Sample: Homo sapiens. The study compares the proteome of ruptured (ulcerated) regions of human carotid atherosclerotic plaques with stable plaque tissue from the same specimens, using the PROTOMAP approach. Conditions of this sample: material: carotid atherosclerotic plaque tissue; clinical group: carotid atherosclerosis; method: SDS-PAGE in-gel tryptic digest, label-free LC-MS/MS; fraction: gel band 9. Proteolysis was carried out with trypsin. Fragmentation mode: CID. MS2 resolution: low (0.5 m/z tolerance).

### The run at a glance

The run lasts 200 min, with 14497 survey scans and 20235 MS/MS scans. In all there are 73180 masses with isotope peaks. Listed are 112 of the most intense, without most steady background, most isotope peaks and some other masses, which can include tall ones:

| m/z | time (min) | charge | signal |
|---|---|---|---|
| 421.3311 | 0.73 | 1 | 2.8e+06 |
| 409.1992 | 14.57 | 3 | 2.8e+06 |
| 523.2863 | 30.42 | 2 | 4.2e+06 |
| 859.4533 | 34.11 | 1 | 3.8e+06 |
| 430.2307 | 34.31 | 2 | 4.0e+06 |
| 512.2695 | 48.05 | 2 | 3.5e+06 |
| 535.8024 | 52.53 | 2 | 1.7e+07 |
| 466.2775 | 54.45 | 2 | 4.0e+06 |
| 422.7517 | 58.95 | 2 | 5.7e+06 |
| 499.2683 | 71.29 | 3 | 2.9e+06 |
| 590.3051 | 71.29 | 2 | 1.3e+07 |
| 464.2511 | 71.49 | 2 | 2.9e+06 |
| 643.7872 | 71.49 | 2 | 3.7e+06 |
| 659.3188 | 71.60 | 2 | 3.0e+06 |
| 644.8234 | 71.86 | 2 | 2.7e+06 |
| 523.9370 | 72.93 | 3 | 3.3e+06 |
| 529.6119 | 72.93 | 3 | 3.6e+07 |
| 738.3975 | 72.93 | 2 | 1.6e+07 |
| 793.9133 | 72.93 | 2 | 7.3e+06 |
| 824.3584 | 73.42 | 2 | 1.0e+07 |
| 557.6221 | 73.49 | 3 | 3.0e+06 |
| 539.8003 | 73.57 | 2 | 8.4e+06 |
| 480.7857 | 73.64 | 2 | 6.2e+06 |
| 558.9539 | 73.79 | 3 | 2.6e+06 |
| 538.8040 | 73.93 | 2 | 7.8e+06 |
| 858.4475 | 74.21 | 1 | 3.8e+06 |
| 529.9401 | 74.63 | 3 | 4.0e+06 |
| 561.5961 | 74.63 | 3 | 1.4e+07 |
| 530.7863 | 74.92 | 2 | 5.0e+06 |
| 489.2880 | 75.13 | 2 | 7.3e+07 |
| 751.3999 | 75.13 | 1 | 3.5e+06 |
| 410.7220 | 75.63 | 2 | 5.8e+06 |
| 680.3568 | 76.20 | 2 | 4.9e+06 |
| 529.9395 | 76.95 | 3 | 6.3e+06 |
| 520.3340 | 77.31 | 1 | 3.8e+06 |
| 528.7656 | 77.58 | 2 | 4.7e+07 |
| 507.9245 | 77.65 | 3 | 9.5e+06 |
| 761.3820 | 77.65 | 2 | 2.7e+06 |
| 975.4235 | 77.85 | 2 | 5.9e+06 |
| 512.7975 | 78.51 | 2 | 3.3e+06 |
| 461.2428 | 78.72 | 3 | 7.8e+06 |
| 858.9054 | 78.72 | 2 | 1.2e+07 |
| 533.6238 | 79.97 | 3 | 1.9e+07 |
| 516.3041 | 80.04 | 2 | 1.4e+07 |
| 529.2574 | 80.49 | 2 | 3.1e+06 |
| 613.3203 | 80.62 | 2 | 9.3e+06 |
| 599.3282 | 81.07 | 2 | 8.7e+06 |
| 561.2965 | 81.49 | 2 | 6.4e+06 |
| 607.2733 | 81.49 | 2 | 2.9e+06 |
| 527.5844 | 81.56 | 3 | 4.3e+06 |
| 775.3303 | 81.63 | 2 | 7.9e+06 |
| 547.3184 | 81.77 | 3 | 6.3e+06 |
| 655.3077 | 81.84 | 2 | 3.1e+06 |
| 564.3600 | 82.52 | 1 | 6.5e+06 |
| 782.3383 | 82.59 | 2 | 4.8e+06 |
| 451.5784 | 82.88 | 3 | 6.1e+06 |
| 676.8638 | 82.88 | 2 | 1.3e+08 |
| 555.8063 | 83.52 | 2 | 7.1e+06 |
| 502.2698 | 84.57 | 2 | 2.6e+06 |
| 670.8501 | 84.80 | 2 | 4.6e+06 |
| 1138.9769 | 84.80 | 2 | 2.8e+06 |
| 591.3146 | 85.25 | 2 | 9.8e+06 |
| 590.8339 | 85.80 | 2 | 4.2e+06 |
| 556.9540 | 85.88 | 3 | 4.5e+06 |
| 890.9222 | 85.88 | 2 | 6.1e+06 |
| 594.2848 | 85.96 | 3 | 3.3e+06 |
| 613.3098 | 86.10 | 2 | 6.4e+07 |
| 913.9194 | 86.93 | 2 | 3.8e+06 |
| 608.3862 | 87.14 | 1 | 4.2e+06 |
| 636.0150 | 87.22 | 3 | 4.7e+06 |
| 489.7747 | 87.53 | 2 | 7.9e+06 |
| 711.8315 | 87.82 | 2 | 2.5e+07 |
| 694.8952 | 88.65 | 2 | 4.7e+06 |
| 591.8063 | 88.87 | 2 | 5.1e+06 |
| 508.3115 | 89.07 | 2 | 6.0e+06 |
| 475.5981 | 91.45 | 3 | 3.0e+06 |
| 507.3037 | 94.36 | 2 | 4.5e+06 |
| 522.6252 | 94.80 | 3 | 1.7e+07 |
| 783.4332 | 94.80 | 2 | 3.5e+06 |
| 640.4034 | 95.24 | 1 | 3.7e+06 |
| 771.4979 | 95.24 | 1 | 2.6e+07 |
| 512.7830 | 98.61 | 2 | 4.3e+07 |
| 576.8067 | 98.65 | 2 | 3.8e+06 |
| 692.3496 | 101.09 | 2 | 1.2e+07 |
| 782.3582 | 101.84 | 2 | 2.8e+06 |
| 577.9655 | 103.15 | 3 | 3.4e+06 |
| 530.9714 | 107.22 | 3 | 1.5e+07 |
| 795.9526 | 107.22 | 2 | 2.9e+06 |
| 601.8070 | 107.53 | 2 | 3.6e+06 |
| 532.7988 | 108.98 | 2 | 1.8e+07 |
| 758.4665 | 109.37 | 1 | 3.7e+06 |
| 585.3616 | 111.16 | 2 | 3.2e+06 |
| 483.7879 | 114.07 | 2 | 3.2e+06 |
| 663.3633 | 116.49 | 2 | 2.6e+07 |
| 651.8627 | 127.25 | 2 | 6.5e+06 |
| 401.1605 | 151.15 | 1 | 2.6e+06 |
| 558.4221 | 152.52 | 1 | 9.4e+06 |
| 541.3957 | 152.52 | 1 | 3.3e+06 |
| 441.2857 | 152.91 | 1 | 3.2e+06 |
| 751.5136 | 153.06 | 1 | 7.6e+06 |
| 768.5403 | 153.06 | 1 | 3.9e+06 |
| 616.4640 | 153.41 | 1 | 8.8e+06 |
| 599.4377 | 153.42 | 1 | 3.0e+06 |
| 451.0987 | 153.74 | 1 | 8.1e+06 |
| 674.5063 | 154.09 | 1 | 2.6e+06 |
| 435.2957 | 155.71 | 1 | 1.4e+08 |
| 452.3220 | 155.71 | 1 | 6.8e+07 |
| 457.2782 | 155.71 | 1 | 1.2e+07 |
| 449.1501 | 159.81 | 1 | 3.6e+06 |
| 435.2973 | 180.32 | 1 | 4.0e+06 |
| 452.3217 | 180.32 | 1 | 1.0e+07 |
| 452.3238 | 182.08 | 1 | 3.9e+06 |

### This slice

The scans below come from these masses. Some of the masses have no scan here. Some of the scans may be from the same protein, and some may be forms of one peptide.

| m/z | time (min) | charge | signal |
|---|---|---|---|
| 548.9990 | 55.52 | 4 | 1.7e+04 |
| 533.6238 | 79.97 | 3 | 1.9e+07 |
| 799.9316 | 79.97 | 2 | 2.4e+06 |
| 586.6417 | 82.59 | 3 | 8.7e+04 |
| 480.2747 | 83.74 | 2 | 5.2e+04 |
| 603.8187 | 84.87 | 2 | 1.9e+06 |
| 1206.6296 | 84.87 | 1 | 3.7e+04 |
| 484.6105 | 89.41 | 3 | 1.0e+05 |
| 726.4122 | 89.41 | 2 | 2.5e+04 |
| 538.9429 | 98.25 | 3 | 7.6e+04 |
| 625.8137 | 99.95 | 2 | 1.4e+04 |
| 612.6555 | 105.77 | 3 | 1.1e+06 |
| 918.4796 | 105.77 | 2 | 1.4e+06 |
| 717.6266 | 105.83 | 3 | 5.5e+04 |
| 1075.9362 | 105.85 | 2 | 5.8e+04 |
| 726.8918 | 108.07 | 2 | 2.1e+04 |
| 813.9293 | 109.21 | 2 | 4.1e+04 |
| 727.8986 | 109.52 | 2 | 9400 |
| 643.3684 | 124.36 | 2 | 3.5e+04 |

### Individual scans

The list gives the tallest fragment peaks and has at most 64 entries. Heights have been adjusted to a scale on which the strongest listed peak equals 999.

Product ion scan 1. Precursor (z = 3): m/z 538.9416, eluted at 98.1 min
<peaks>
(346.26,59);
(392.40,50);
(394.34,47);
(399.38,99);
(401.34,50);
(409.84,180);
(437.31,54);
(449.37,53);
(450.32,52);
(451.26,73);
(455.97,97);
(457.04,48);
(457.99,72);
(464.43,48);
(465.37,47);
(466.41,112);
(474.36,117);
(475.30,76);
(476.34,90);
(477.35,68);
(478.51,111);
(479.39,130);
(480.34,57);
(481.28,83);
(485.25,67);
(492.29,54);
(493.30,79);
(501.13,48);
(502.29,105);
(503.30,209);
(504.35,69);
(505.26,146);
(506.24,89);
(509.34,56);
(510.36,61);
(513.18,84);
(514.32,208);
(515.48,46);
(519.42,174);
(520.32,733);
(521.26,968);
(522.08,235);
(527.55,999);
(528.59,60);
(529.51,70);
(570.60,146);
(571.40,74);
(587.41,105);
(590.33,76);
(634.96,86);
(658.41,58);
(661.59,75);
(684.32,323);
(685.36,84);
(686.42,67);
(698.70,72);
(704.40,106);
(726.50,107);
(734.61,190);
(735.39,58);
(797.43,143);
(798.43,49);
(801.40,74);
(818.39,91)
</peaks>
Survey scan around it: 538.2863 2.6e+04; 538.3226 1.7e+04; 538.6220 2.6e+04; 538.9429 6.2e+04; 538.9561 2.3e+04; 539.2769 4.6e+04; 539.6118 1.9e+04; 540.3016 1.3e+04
Peak annotations: {"476.34": "y4", "590.33": "y5 +N", "704.40": "y6 +N", "818.39": "y7 +N", "409.84": "y7++", "466.41": "y8++ +L", "521.26": "b4", "684.32": "b5 +Y", "797.43": "b6 +L", "399.38": "b6++", "513.18": "b8++ +NN", "570.60": "b9++ +N", "503.30": "b4-H2O", "504.35": "b4-H2O M+1", "522.08": "b4 M+1", "685.36": "b5 M+1", "798.43": "b6 M+1"}
Rank 1: [Formyl]-LEHLYLNNNSIEK, 0.80
Protein: Prolargin (PRELP, P51888), if the peptide is right

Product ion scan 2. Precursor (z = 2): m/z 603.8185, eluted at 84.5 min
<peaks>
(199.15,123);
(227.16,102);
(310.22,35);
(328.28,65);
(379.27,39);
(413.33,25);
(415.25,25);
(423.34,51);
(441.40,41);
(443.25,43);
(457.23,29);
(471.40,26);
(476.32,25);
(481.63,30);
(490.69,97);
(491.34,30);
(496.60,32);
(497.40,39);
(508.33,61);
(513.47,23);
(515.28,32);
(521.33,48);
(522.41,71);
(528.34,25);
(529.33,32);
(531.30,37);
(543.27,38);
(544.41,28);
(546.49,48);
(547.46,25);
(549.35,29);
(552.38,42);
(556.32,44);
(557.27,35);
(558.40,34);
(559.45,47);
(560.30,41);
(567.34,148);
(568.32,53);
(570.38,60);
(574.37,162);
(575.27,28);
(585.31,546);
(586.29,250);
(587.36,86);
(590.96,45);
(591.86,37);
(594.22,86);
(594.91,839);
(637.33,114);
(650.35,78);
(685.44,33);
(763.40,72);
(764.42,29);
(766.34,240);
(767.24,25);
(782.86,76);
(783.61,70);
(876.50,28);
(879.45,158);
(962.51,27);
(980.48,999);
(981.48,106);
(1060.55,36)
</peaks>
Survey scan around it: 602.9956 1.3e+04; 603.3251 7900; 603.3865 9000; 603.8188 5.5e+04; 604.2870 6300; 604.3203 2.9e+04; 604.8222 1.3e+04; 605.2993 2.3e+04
Peak annotations: {"379.27": "y3 +MTK", "508.33": "y4 +E", "637.33": "y5 +E", "766.34": "y6 +E", "879.45": "y7 +L", "980.48": "y8 +T", "490.69": "y8++", "227.16": "b2 +LI", "328.28": "b3 +T", "441.40": "b4 +L", "570.38": "b5 +E", "1060.55": "b9", "962.51": "y8-H2O", "310.22": "b3-H2O", "423.34": "b4-H2O", "552.38": "b5-H2O", "199.15": "a2", "413.33": "a4", "594.91": "precursor-H2O++", "767.24": "y6 M+1", "981.48": "y8 M+1"}
Rank 1: LITLEEEMTK, 0.99
Protein: Protein disulfide-isomerase (P4HB, P07237)

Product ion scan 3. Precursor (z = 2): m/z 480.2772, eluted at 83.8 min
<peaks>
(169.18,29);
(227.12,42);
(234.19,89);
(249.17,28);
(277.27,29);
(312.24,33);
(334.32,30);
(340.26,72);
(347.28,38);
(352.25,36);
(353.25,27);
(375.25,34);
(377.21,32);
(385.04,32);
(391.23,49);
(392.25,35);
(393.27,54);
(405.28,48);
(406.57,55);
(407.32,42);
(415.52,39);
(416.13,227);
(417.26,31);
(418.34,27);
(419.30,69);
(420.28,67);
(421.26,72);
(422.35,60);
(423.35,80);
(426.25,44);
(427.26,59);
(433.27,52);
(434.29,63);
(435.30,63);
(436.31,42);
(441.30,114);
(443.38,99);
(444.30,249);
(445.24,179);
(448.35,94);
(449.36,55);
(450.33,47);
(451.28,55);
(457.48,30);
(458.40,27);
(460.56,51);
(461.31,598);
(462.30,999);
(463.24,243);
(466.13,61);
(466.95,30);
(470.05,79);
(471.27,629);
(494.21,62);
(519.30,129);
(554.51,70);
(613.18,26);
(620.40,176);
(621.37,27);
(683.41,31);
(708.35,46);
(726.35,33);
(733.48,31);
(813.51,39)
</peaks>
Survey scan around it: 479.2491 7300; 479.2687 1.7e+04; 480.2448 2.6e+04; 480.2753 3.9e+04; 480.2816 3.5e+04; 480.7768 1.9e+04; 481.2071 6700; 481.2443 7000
Peak annotations: {"234.19": "y2 +SK", "347.28": "y3 +L", "448.35": "y4 +T", "519.30": "y5 +A", "620.40": "y6 +T", "733.48": "y7 +L", "416.13": "y8++ +P", "227.12": "b2 +[Formyl]-TP", "340.26": "b3 +L", "441.30": "b4 +T", "726.35": "b7 +ATL", "423.35": "b4-H2O", "708.35": "b7-H2O", "312.24": "a3", "471.27": "precursor-H2O++", "621.37": "y6 M+1"}
Rank 1: [Formyl]-TPLTATLSK, 0.90
Protein: Immunoglobulin heavy constant alpha 1 (IGHA1, P01876)

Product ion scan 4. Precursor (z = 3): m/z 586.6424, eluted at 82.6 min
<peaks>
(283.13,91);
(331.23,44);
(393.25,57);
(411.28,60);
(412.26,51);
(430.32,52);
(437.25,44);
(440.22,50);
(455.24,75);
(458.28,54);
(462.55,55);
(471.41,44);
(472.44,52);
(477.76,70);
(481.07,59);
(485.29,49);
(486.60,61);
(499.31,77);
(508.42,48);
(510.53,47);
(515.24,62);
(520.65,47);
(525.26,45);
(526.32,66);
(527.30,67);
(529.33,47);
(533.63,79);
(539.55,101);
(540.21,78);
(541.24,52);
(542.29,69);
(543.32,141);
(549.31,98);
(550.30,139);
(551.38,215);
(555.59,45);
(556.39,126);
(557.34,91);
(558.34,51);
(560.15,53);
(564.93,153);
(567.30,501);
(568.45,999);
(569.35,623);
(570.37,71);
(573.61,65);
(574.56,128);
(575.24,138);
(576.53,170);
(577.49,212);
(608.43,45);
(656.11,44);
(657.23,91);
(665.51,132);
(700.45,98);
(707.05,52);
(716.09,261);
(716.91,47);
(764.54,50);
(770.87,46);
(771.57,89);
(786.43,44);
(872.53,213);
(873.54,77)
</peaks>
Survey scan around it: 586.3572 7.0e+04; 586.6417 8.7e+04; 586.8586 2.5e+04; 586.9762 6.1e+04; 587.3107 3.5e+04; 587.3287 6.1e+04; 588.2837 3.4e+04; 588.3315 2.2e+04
Peak annotations: {"331.23": "y3 +IAK", "430.32": "y4 +V", "543.32": "y5 +I", "657.23": "y6 +N", "786.43": "y7 +E", "665.51": "y11++", "716.09": "y12++ +T", "551.38": "b9++"}
Rank 1: [Formyl]-LGETYKDHENIVIAK, 0.80
Protein: Protein disulfide-isomerase (P4HB, P07237), if the peptide is right

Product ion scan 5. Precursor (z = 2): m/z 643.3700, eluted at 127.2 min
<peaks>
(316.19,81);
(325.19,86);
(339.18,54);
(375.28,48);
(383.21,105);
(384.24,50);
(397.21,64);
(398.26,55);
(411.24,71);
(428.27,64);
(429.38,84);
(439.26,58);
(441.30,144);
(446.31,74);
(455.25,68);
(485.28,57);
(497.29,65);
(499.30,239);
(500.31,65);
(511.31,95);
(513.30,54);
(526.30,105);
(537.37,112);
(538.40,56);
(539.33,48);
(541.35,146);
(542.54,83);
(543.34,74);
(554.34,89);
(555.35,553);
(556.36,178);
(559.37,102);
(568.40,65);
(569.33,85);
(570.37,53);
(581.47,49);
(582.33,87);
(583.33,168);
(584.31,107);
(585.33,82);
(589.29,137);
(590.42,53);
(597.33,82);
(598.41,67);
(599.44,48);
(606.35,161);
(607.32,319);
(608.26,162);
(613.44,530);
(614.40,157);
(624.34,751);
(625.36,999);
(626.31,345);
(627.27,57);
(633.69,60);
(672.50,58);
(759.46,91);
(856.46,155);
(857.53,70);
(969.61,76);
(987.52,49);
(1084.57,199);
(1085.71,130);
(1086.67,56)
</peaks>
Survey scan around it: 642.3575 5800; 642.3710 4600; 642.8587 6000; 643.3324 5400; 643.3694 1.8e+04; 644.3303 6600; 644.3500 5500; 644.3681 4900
Peak annotations: {"559.37": "y6", "672.50": "y7 +L", "541.35": "y6-H2O", "499.30": "b5-H2O", "597.33": "b6-NH3"}
Rank 1: M[Oxidation]ARAAPLLAALTA, 0.45
Protein: Prenylcysteine oxidase 1-like (PCYOX1L, Q8NBM8), if the peptide is right

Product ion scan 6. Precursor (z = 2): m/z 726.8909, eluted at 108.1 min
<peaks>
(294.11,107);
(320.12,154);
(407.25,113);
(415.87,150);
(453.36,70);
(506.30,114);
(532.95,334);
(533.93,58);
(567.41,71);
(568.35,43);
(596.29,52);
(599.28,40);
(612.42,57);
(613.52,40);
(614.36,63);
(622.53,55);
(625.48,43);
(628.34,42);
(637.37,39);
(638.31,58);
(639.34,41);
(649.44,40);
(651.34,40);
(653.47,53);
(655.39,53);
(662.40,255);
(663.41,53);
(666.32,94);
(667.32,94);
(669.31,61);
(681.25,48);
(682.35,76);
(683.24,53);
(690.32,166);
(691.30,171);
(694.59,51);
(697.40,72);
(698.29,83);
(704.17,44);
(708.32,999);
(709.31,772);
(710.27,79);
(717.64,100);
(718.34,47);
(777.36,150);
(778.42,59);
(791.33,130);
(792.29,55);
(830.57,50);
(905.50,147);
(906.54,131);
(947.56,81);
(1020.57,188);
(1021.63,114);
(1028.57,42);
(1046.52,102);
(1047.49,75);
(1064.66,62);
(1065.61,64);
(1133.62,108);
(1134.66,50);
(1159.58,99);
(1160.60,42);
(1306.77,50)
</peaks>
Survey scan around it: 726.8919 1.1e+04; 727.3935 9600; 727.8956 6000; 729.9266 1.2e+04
Peak annotations: {"294.11": "y2 +FK", "407.25": "y3 +L", "506.30": "y4 +V", "662.40": "y6 +GV", "777.36": "y7 +D", "905.50": "y8 +K", "453.36": "y8++", "1020.57": "y9 +D", "1133.62": "y10 +L", "567.41": "y10++", "320.12": "b2 +[Formyl]-YQ", "791.33": "b6", "947.56": "b8 +GV", "1046.52": "b9 +V", "1159.58": "b10 +L", "1306.77": "b11 +F", "1028.57": "b9-H2O", "717.64": "precursor-H2O++", "663.41": "y6 M+1", "778.42": "y7 M+1", "792.29": "b6 M+1", "1021.63": "y9 M+1", "1047.49": "b9 M+1", "1134.66": "y10 M+1", "1160.60": "b10 M+1"}
Rank 1: [Formyl]-YQLDKDGVVLFK, 0.80
Protein: Protein disulfide-isomerase (P4HB, P07237), if the peptide is right

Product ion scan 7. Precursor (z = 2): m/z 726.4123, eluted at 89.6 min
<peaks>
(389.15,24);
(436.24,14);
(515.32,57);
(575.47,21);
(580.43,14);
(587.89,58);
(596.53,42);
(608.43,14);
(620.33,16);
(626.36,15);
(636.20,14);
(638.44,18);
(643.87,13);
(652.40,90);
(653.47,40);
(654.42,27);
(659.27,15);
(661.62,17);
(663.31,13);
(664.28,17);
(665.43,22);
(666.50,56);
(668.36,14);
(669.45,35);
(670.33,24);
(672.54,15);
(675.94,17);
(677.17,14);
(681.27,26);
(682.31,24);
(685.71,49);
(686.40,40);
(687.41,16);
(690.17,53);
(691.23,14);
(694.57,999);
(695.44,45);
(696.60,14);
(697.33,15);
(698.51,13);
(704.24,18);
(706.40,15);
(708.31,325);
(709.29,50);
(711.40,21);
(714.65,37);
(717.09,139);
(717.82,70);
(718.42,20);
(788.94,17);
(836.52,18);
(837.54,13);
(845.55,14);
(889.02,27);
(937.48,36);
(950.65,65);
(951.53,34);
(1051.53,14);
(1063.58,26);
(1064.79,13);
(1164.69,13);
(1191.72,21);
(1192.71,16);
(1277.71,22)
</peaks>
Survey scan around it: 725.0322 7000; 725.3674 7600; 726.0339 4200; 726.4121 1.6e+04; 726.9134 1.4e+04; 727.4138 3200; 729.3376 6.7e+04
Peak annotations: {"515.32": "y4", "652.40": "y5 +H", "950.65": "y8 +NLA", "1063.58": "y9 +L", "1191.72": "y10 +Q", "596.53": "y10++", "389.15": "b3 +LM[Oxidation]Q", "937.48": "b8", "1277.71": "b11 +NIL", "711.40": "b6-H2O", "717.09": "precursor-H2O++", "653.47": "y5 M+1", "951.53": "y8 M+1", "1192.71": "y10 M+1"}
Rank 1: LM[Oxidation]QLNLAHNILR, 0.99
Protein: Prolargin (PRELP, P51888)

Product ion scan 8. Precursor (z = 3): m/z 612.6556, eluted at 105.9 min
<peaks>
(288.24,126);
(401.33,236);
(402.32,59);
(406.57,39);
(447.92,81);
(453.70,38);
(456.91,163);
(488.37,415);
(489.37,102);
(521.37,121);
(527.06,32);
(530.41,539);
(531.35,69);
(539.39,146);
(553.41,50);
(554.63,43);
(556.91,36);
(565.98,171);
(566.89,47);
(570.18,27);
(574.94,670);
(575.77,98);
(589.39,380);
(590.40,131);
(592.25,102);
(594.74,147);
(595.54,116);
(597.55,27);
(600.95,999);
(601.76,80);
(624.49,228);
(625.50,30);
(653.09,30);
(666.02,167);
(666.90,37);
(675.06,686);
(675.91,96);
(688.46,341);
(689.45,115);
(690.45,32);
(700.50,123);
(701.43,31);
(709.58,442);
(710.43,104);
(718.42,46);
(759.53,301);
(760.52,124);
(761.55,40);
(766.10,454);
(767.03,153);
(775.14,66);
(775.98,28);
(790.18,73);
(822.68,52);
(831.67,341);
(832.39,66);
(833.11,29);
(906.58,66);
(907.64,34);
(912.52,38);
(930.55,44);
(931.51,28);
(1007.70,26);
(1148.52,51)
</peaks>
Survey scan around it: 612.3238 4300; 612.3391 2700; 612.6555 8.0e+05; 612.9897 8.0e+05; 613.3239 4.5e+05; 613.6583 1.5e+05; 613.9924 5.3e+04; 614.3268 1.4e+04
Peak annotations: {"288.24": "y2 +LR", "401.33": "y3 +I", "488.37": "y4 +S", "589.39": "y5 +T", "688.46": "y6 +V", "759.53": "y7 +A", "906.58": "y8 +F", "1007.70": "y9 +T", "790.18": "y15++", "570.18": "b5", "930.55": "b9", "539.39": "b10++ +F", "1148.52": "b11 +A", "574.94": "b11++", "624.49": "b12++ +V", "675.06": "b13++ +T", "718.42": "b14++ +S", "775.14": "b15++ +I", "831.67": "b16++ +L", "912.52": "b9-H2O", "456.91": "b9-H2O++", "530.41": "b10-H2O++", "565.98": "b11-H2O++", "666.02": "b13-H2O++", "709.58": "b14-H2O++", "766.10": "b15-H2O++", "402.32": "y3 M+1", "489.37": "y4 M+1", "590.40": "y5 M+1", "689.45": "y6 M+1", "760.52": "y7 M+1", "907.64": "y8 M+1", "931.51": "b9 M+1"}
Rank 1: QEPSQGTTTFAVTSILR, 0.99
Protein: Immunoglobulin heavy constant alpha 1 (IGHA1, P01876)

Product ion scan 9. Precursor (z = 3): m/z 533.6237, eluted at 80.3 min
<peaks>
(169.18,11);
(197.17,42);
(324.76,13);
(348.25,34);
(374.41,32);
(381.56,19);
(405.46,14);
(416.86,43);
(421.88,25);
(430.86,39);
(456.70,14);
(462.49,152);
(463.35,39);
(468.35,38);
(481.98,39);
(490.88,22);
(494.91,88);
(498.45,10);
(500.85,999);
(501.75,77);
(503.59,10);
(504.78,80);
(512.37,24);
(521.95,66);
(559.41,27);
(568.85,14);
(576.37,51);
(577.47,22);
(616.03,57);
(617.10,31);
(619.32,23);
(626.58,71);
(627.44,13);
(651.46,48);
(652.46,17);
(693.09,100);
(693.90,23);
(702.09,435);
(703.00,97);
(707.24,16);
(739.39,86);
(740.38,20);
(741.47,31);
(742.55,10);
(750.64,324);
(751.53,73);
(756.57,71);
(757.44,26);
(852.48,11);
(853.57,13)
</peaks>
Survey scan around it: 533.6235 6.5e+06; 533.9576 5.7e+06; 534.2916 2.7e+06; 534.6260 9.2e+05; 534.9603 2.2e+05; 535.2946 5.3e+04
Peak annotations: {"348.25": "y3 +SNK", "576.37": "y5 +LD", "739.39": "y6 +Y", "852.48": "y7 +L", "490.88": "y8++ +Q", "616.03": "y10++ +IH", "651.46": "y11++ +A", "702.09": "y12++ +T", "750.64": "y13++ +P", "500.85": "y13+++", "197.17": "b2 +VP", "619.32": "b6", "374.41": "b7++ +Q", "430.86": "b8++ +L", "512.37": "b9++ +Y", "626.58": "b11++ +LD", "693.09": "y12-H2O++", "462.49": "y12-H2O+++", "741.47": "y13-H2O++", "494.91": "y13-H2O+++", "577.47": "y5 M+1", "740.38": "y6 M+1"}
Rank 1: VPTAIHQLYLDSNK, 0.99
Protein: Prolargin (PRELP, P51888)

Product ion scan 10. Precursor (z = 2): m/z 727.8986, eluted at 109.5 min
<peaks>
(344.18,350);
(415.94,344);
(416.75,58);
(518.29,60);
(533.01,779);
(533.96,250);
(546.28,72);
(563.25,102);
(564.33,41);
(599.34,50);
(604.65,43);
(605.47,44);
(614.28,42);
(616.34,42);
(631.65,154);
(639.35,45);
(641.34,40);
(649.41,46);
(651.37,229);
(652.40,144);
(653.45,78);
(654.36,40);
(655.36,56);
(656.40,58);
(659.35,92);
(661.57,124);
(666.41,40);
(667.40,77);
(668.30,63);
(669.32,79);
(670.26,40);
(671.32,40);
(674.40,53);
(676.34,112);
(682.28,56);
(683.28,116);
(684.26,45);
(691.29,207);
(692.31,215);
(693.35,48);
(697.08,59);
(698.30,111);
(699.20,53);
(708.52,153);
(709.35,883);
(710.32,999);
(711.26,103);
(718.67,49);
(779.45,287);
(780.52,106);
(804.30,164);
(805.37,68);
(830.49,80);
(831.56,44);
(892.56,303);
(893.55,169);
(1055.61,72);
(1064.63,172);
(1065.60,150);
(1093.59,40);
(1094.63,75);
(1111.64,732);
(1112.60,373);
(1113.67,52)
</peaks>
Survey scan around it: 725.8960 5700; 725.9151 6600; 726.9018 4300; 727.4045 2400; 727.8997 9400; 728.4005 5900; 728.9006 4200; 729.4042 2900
Peak annotations: {"344.18": "y3 +PLD", "651.37": "y6 +PPI", "779.45": "y7 +K", "892.56": "y8 +L", "1055.61": "y9 +Y", "671.32": "y12++ +DGN", "563.25": "b5", "676.34": "b6 +L", "804.30": "b7 +K", "1111.64": "b10 +PPI", "661.57": "b12++ +PL", "546.28": "b5-NH3", "659.35": "b6-NH3", "1093.59": "b10-H2O", "1094.63": "b10-NH3", "564.33": "b5 M+1", "780.52": "y7 M+1", "805.37": "b7 M+1", "893.55": "y8 M+1", "1112.60": "b10 M+1"}
Rank 1: LDGNYLKPPIPLD, 0.99
Protein: Prolargin (PRELP, P51888)

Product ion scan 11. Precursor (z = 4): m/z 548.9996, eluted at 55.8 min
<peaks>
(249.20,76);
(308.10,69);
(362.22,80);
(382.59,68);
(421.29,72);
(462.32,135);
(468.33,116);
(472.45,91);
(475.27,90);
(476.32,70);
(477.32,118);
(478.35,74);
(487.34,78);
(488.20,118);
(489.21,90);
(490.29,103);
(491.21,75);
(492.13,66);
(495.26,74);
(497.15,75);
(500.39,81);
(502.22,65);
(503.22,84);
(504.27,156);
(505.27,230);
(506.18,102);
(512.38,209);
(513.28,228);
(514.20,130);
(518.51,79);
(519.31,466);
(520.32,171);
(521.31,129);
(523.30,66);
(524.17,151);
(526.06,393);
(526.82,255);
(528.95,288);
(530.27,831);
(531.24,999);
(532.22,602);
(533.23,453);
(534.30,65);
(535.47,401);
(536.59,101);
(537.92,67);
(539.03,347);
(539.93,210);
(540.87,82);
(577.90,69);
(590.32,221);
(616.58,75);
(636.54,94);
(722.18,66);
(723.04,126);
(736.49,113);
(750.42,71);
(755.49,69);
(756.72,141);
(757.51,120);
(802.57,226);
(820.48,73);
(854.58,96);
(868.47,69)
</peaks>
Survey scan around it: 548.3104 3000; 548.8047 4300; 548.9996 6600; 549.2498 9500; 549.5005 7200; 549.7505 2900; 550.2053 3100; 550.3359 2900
Peak annotations: {"462.32": "y4", "519.31": "y5 +G", "590.32": "y6 +A", "750.42": "y7 +C[Carbamidomethyl]", "526.06": "y10++ +GPF", "524.17": "y15+++", "820.48": "b7", "802.57": "b14++", "535.47": "b14+++", "502.22": "y5-NH3", "362.22": "a3 or b6++", "520.32": "y5 M+1"}
Rank 1: TC[Propionamide]NHPVPQHGGPFC[Carbamidomethyl]AGDATR, 0.70
Protein: Properdin (CFP, P27918), if the peptide is right

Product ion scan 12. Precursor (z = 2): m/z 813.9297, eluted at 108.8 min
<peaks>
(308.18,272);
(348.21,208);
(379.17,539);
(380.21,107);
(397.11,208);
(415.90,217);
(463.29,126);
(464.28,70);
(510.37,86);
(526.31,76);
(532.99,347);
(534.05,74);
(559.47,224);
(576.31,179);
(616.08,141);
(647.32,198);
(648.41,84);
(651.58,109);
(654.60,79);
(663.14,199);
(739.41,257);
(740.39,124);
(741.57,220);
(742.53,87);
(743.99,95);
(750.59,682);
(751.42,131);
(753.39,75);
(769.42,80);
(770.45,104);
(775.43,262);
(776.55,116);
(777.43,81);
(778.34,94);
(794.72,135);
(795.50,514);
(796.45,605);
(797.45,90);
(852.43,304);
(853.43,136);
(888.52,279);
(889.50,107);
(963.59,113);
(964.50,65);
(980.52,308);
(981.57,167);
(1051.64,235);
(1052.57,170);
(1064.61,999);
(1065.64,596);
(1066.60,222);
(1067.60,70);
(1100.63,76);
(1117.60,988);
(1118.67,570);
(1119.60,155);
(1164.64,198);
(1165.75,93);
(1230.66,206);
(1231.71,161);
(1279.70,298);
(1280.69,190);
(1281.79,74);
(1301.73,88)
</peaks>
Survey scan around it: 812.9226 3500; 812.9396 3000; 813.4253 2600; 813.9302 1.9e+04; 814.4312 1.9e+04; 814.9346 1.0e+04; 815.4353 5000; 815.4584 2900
Against scan 9, this peptide measures about 28.00 Da heavier. Shared peaks include that scan's y3, y5, y6, y7, y10++, y11++ and y13++. Shifted by that mass, divided by the ion's charge: that scan's b6 to 647.32, b9++ to 526.31.
Peak annotations: {"348.21": "y3 +SNK", "463.29": "y4 +D", "576.31": "y5 +L", "739.41": "y6 +Y", "852.43": "y7 +L", "980.52": "y8 +Q", "1117.60": "y9 +H", "559.47": "y9++", "1230.66": "y10 +I", "616.08": "y10++", "1301.73": "y11 +A", "651.58": "y11++", "750.59": "y13++ +PT", "397.11": "b4", "510.37": "b5 +I", "647.32": "b6 +H", "775.43": "b7 +Q", "888.52": "b8 +L", "1051.64": "b9 +Y", "526.31": "b9++", "1164.64": "b10 +L", "1279.70": "b11 +D", "1100.63": "y9-NH3", "308.18": "b3-H2O", "379.17": "b4-H2O", "380.21": "b4-H2O M+1", "648.41": "b6 M+1", "740.39": "y6 M+1", "776.55": "b7 M+1", "853.43": "y7 M+1", "889.50": "b8 M+1", "981.57": "y8 M+1", "1052.57": "b9 M+1", "1118.67": "y9 M+1", "1165.75": "b10 M+1", "1231.71": "y10 M+1", "1280.69": "b11 M+1"}
Rank 1: [Formyl]-VPTAIHQLYLDSNK, 0.90
Protein: Prolargin (PRELP, P51888)

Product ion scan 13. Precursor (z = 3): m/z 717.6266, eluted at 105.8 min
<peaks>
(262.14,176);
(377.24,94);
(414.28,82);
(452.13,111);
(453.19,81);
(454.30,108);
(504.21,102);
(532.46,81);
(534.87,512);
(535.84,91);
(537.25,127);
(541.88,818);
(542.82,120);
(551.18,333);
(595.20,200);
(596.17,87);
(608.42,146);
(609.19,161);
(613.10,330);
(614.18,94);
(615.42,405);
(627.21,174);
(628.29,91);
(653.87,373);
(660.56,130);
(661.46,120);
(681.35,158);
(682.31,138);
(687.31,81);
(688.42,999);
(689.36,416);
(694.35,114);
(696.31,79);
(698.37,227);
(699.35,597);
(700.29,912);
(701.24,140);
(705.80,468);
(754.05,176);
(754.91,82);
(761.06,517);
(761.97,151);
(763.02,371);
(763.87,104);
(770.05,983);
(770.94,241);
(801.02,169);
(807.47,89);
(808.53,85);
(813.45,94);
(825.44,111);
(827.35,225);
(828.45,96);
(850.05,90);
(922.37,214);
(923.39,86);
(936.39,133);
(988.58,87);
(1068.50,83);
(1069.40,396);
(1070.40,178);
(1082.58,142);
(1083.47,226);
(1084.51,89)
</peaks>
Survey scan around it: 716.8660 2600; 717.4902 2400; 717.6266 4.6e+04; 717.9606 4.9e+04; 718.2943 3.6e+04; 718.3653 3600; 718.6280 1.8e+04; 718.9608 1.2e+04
Peak annotations: {"262.14": "y2 +SR", "377.24": "y3 +D", "551.18": "y4 +C[Propionamide]", "827.35": "y6 +LY", "414.28": "y6++", "1082.58": "y9 +PSA", "541.88": "y9++", "615.42": "y10++ +F", "770.05": "y13++ +PPD", "850.05": "y14++ +C[Carbamidomethyl]", "613.10": "b4", "1069.40": "b8", "627.21": "b10++ +PS", "801.02": "b13++ +ALY", "696.31": "y5-H2O", "595.20": "b4-H2O", "653.87": "b11-H2O++", "936.39": "b15-H2O++", "922.37": "b7 or y15-H2O++", "596.17": "b4-H2O M+1", "614.18": "b4 M+1", "828.45": "y6 M+1", "1070.40": "b8 M+1"}
Rank 1: EC[Carbamidomethyl]YC[Carbamidomethyl]PPDFPSALYC[Propionamide]DSR, 0.90
Protein: Prolargin (PRELP, P51888)

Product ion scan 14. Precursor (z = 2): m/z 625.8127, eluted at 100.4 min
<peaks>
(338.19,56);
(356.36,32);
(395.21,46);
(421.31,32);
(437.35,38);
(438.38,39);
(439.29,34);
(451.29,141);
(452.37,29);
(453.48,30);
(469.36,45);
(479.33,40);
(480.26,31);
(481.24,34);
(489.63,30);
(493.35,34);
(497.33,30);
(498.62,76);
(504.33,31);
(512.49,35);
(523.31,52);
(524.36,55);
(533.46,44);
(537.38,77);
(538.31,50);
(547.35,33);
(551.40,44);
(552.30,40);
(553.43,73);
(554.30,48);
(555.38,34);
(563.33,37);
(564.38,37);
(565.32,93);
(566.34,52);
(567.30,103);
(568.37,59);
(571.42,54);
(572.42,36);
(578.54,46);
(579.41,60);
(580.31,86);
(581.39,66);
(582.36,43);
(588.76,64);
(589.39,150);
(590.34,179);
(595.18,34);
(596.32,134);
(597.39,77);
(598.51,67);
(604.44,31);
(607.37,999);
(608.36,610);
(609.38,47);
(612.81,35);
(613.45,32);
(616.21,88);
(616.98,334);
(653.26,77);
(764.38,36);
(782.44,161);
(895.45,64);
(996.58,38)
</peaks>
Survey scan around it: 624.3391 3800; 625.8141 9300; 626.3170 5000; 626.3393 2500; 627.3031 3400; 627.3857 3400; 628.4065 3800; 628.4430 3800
Peak annotations: {"395.21": "y3 +M[Oxidation]TK", "524.36": "y4 +E", "782.44": "y6 +EE", "895.45": "y7 +L", "996.58": "y8 +T", "356.36": "b3 +[Formyl]-LIT", "469.36": "b4 +L", "764.38": "y6-H2O", "451.29": "b4-H2O", "580.31": "b5-H2O", "616.98": "precursor-H2O++", "452.37": "b4-H2O M+1"}
Rank 1: [Formyl]-LITLEEEM[Oxidation]TK, 0.90
Protein: Protein disulfide-isomerase (P4HB, P07237)

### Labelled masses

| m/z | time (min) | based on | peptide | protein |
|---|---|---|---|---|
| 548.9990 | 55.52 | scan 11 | TC[Propionamide]NHPVPQHGGPFC[Carbamidomethyl]AGDATR (uncertain) | CFP, if the peptide is right |
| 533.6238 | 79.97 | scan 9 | VPTAIHQLYLDSNK | PRELP |
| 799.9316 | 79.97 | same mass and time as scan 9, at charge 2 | VPTAIHQLYLDSNK | PRELP |
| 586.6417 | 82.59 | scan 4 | [Formyl]-LGETYKDHENIVIAK (uncertain) | P4HB, if the peptide is right |
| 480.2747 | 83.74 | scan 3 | [Formyl]-TPLTATLSK | IGHA1 |
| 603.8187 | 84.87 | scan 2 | LITLEEEMTK | P4HB |
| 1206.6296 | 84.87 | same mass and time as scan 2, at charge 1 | LITLEEEMTK | P4HB |
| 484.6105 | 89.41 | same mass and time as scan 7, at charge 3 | LM[Oxidation]QLNLAHNILR | PRELP |
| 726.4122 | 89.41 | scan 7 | LM[Oxidation]QLNLAHNILR | PRELP |
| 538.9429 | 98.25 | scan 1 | [Formyl]-LEHLYLNNNSIEK (uncertain) | PRELP, if the peptide is right |
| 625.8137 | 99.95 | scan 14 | [Formyl]-LITLEEEM[Oxidation]TK | P4HB |
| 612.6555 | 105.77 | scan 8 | QEPSQGTTTFAVTSILR | IGHA1 |
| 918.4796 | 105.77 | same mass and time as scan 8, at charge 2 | QEPSQGTTTFAVTSILR | IGHA1 |
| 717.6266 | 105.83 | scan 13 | EC[Carbamidomethyl]YC[Carbamidomethyl]PPDFPSALYC[Propionamide]DSR | PRELP |
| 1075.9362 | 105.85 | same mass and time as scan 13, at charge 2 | EC[Carbamidomethyl]YC[Carbamidomethyl]PPDFPSALYC[Propionamide]DSR | PRELP |
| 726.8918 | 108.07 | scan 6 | [Formyl]-YQLDKDGVVLFK (uncertain) | P4HB, if the peptide is right |
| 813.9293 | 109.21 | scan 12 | [Formyl]-VPTAIHQLYLDSNK | PRELP |
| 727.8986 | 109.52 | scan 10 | LDGNYLKPPIPLD | PRELP |
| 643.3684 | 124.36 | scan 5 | M[Oxidation]ARAAPLLAALTA (only a guess) | PCYOX1L, if the peptide is right |

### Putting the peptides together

- Scans 3 and 8: 2 peptides of Immunoglobulin heavy constant alpha 1 (IGHA1, P01876). These scans cover residues 213-221 and 283-299 of its 398 residues.
- Scans 7, 9, 10, 12 and 13: 4 peptides of Prolargin (PRELP, P51888). These scans cover residues 76-92, 223-234, 240-253 and 357-369 of its 382 residues. Scan 1 may belong here too.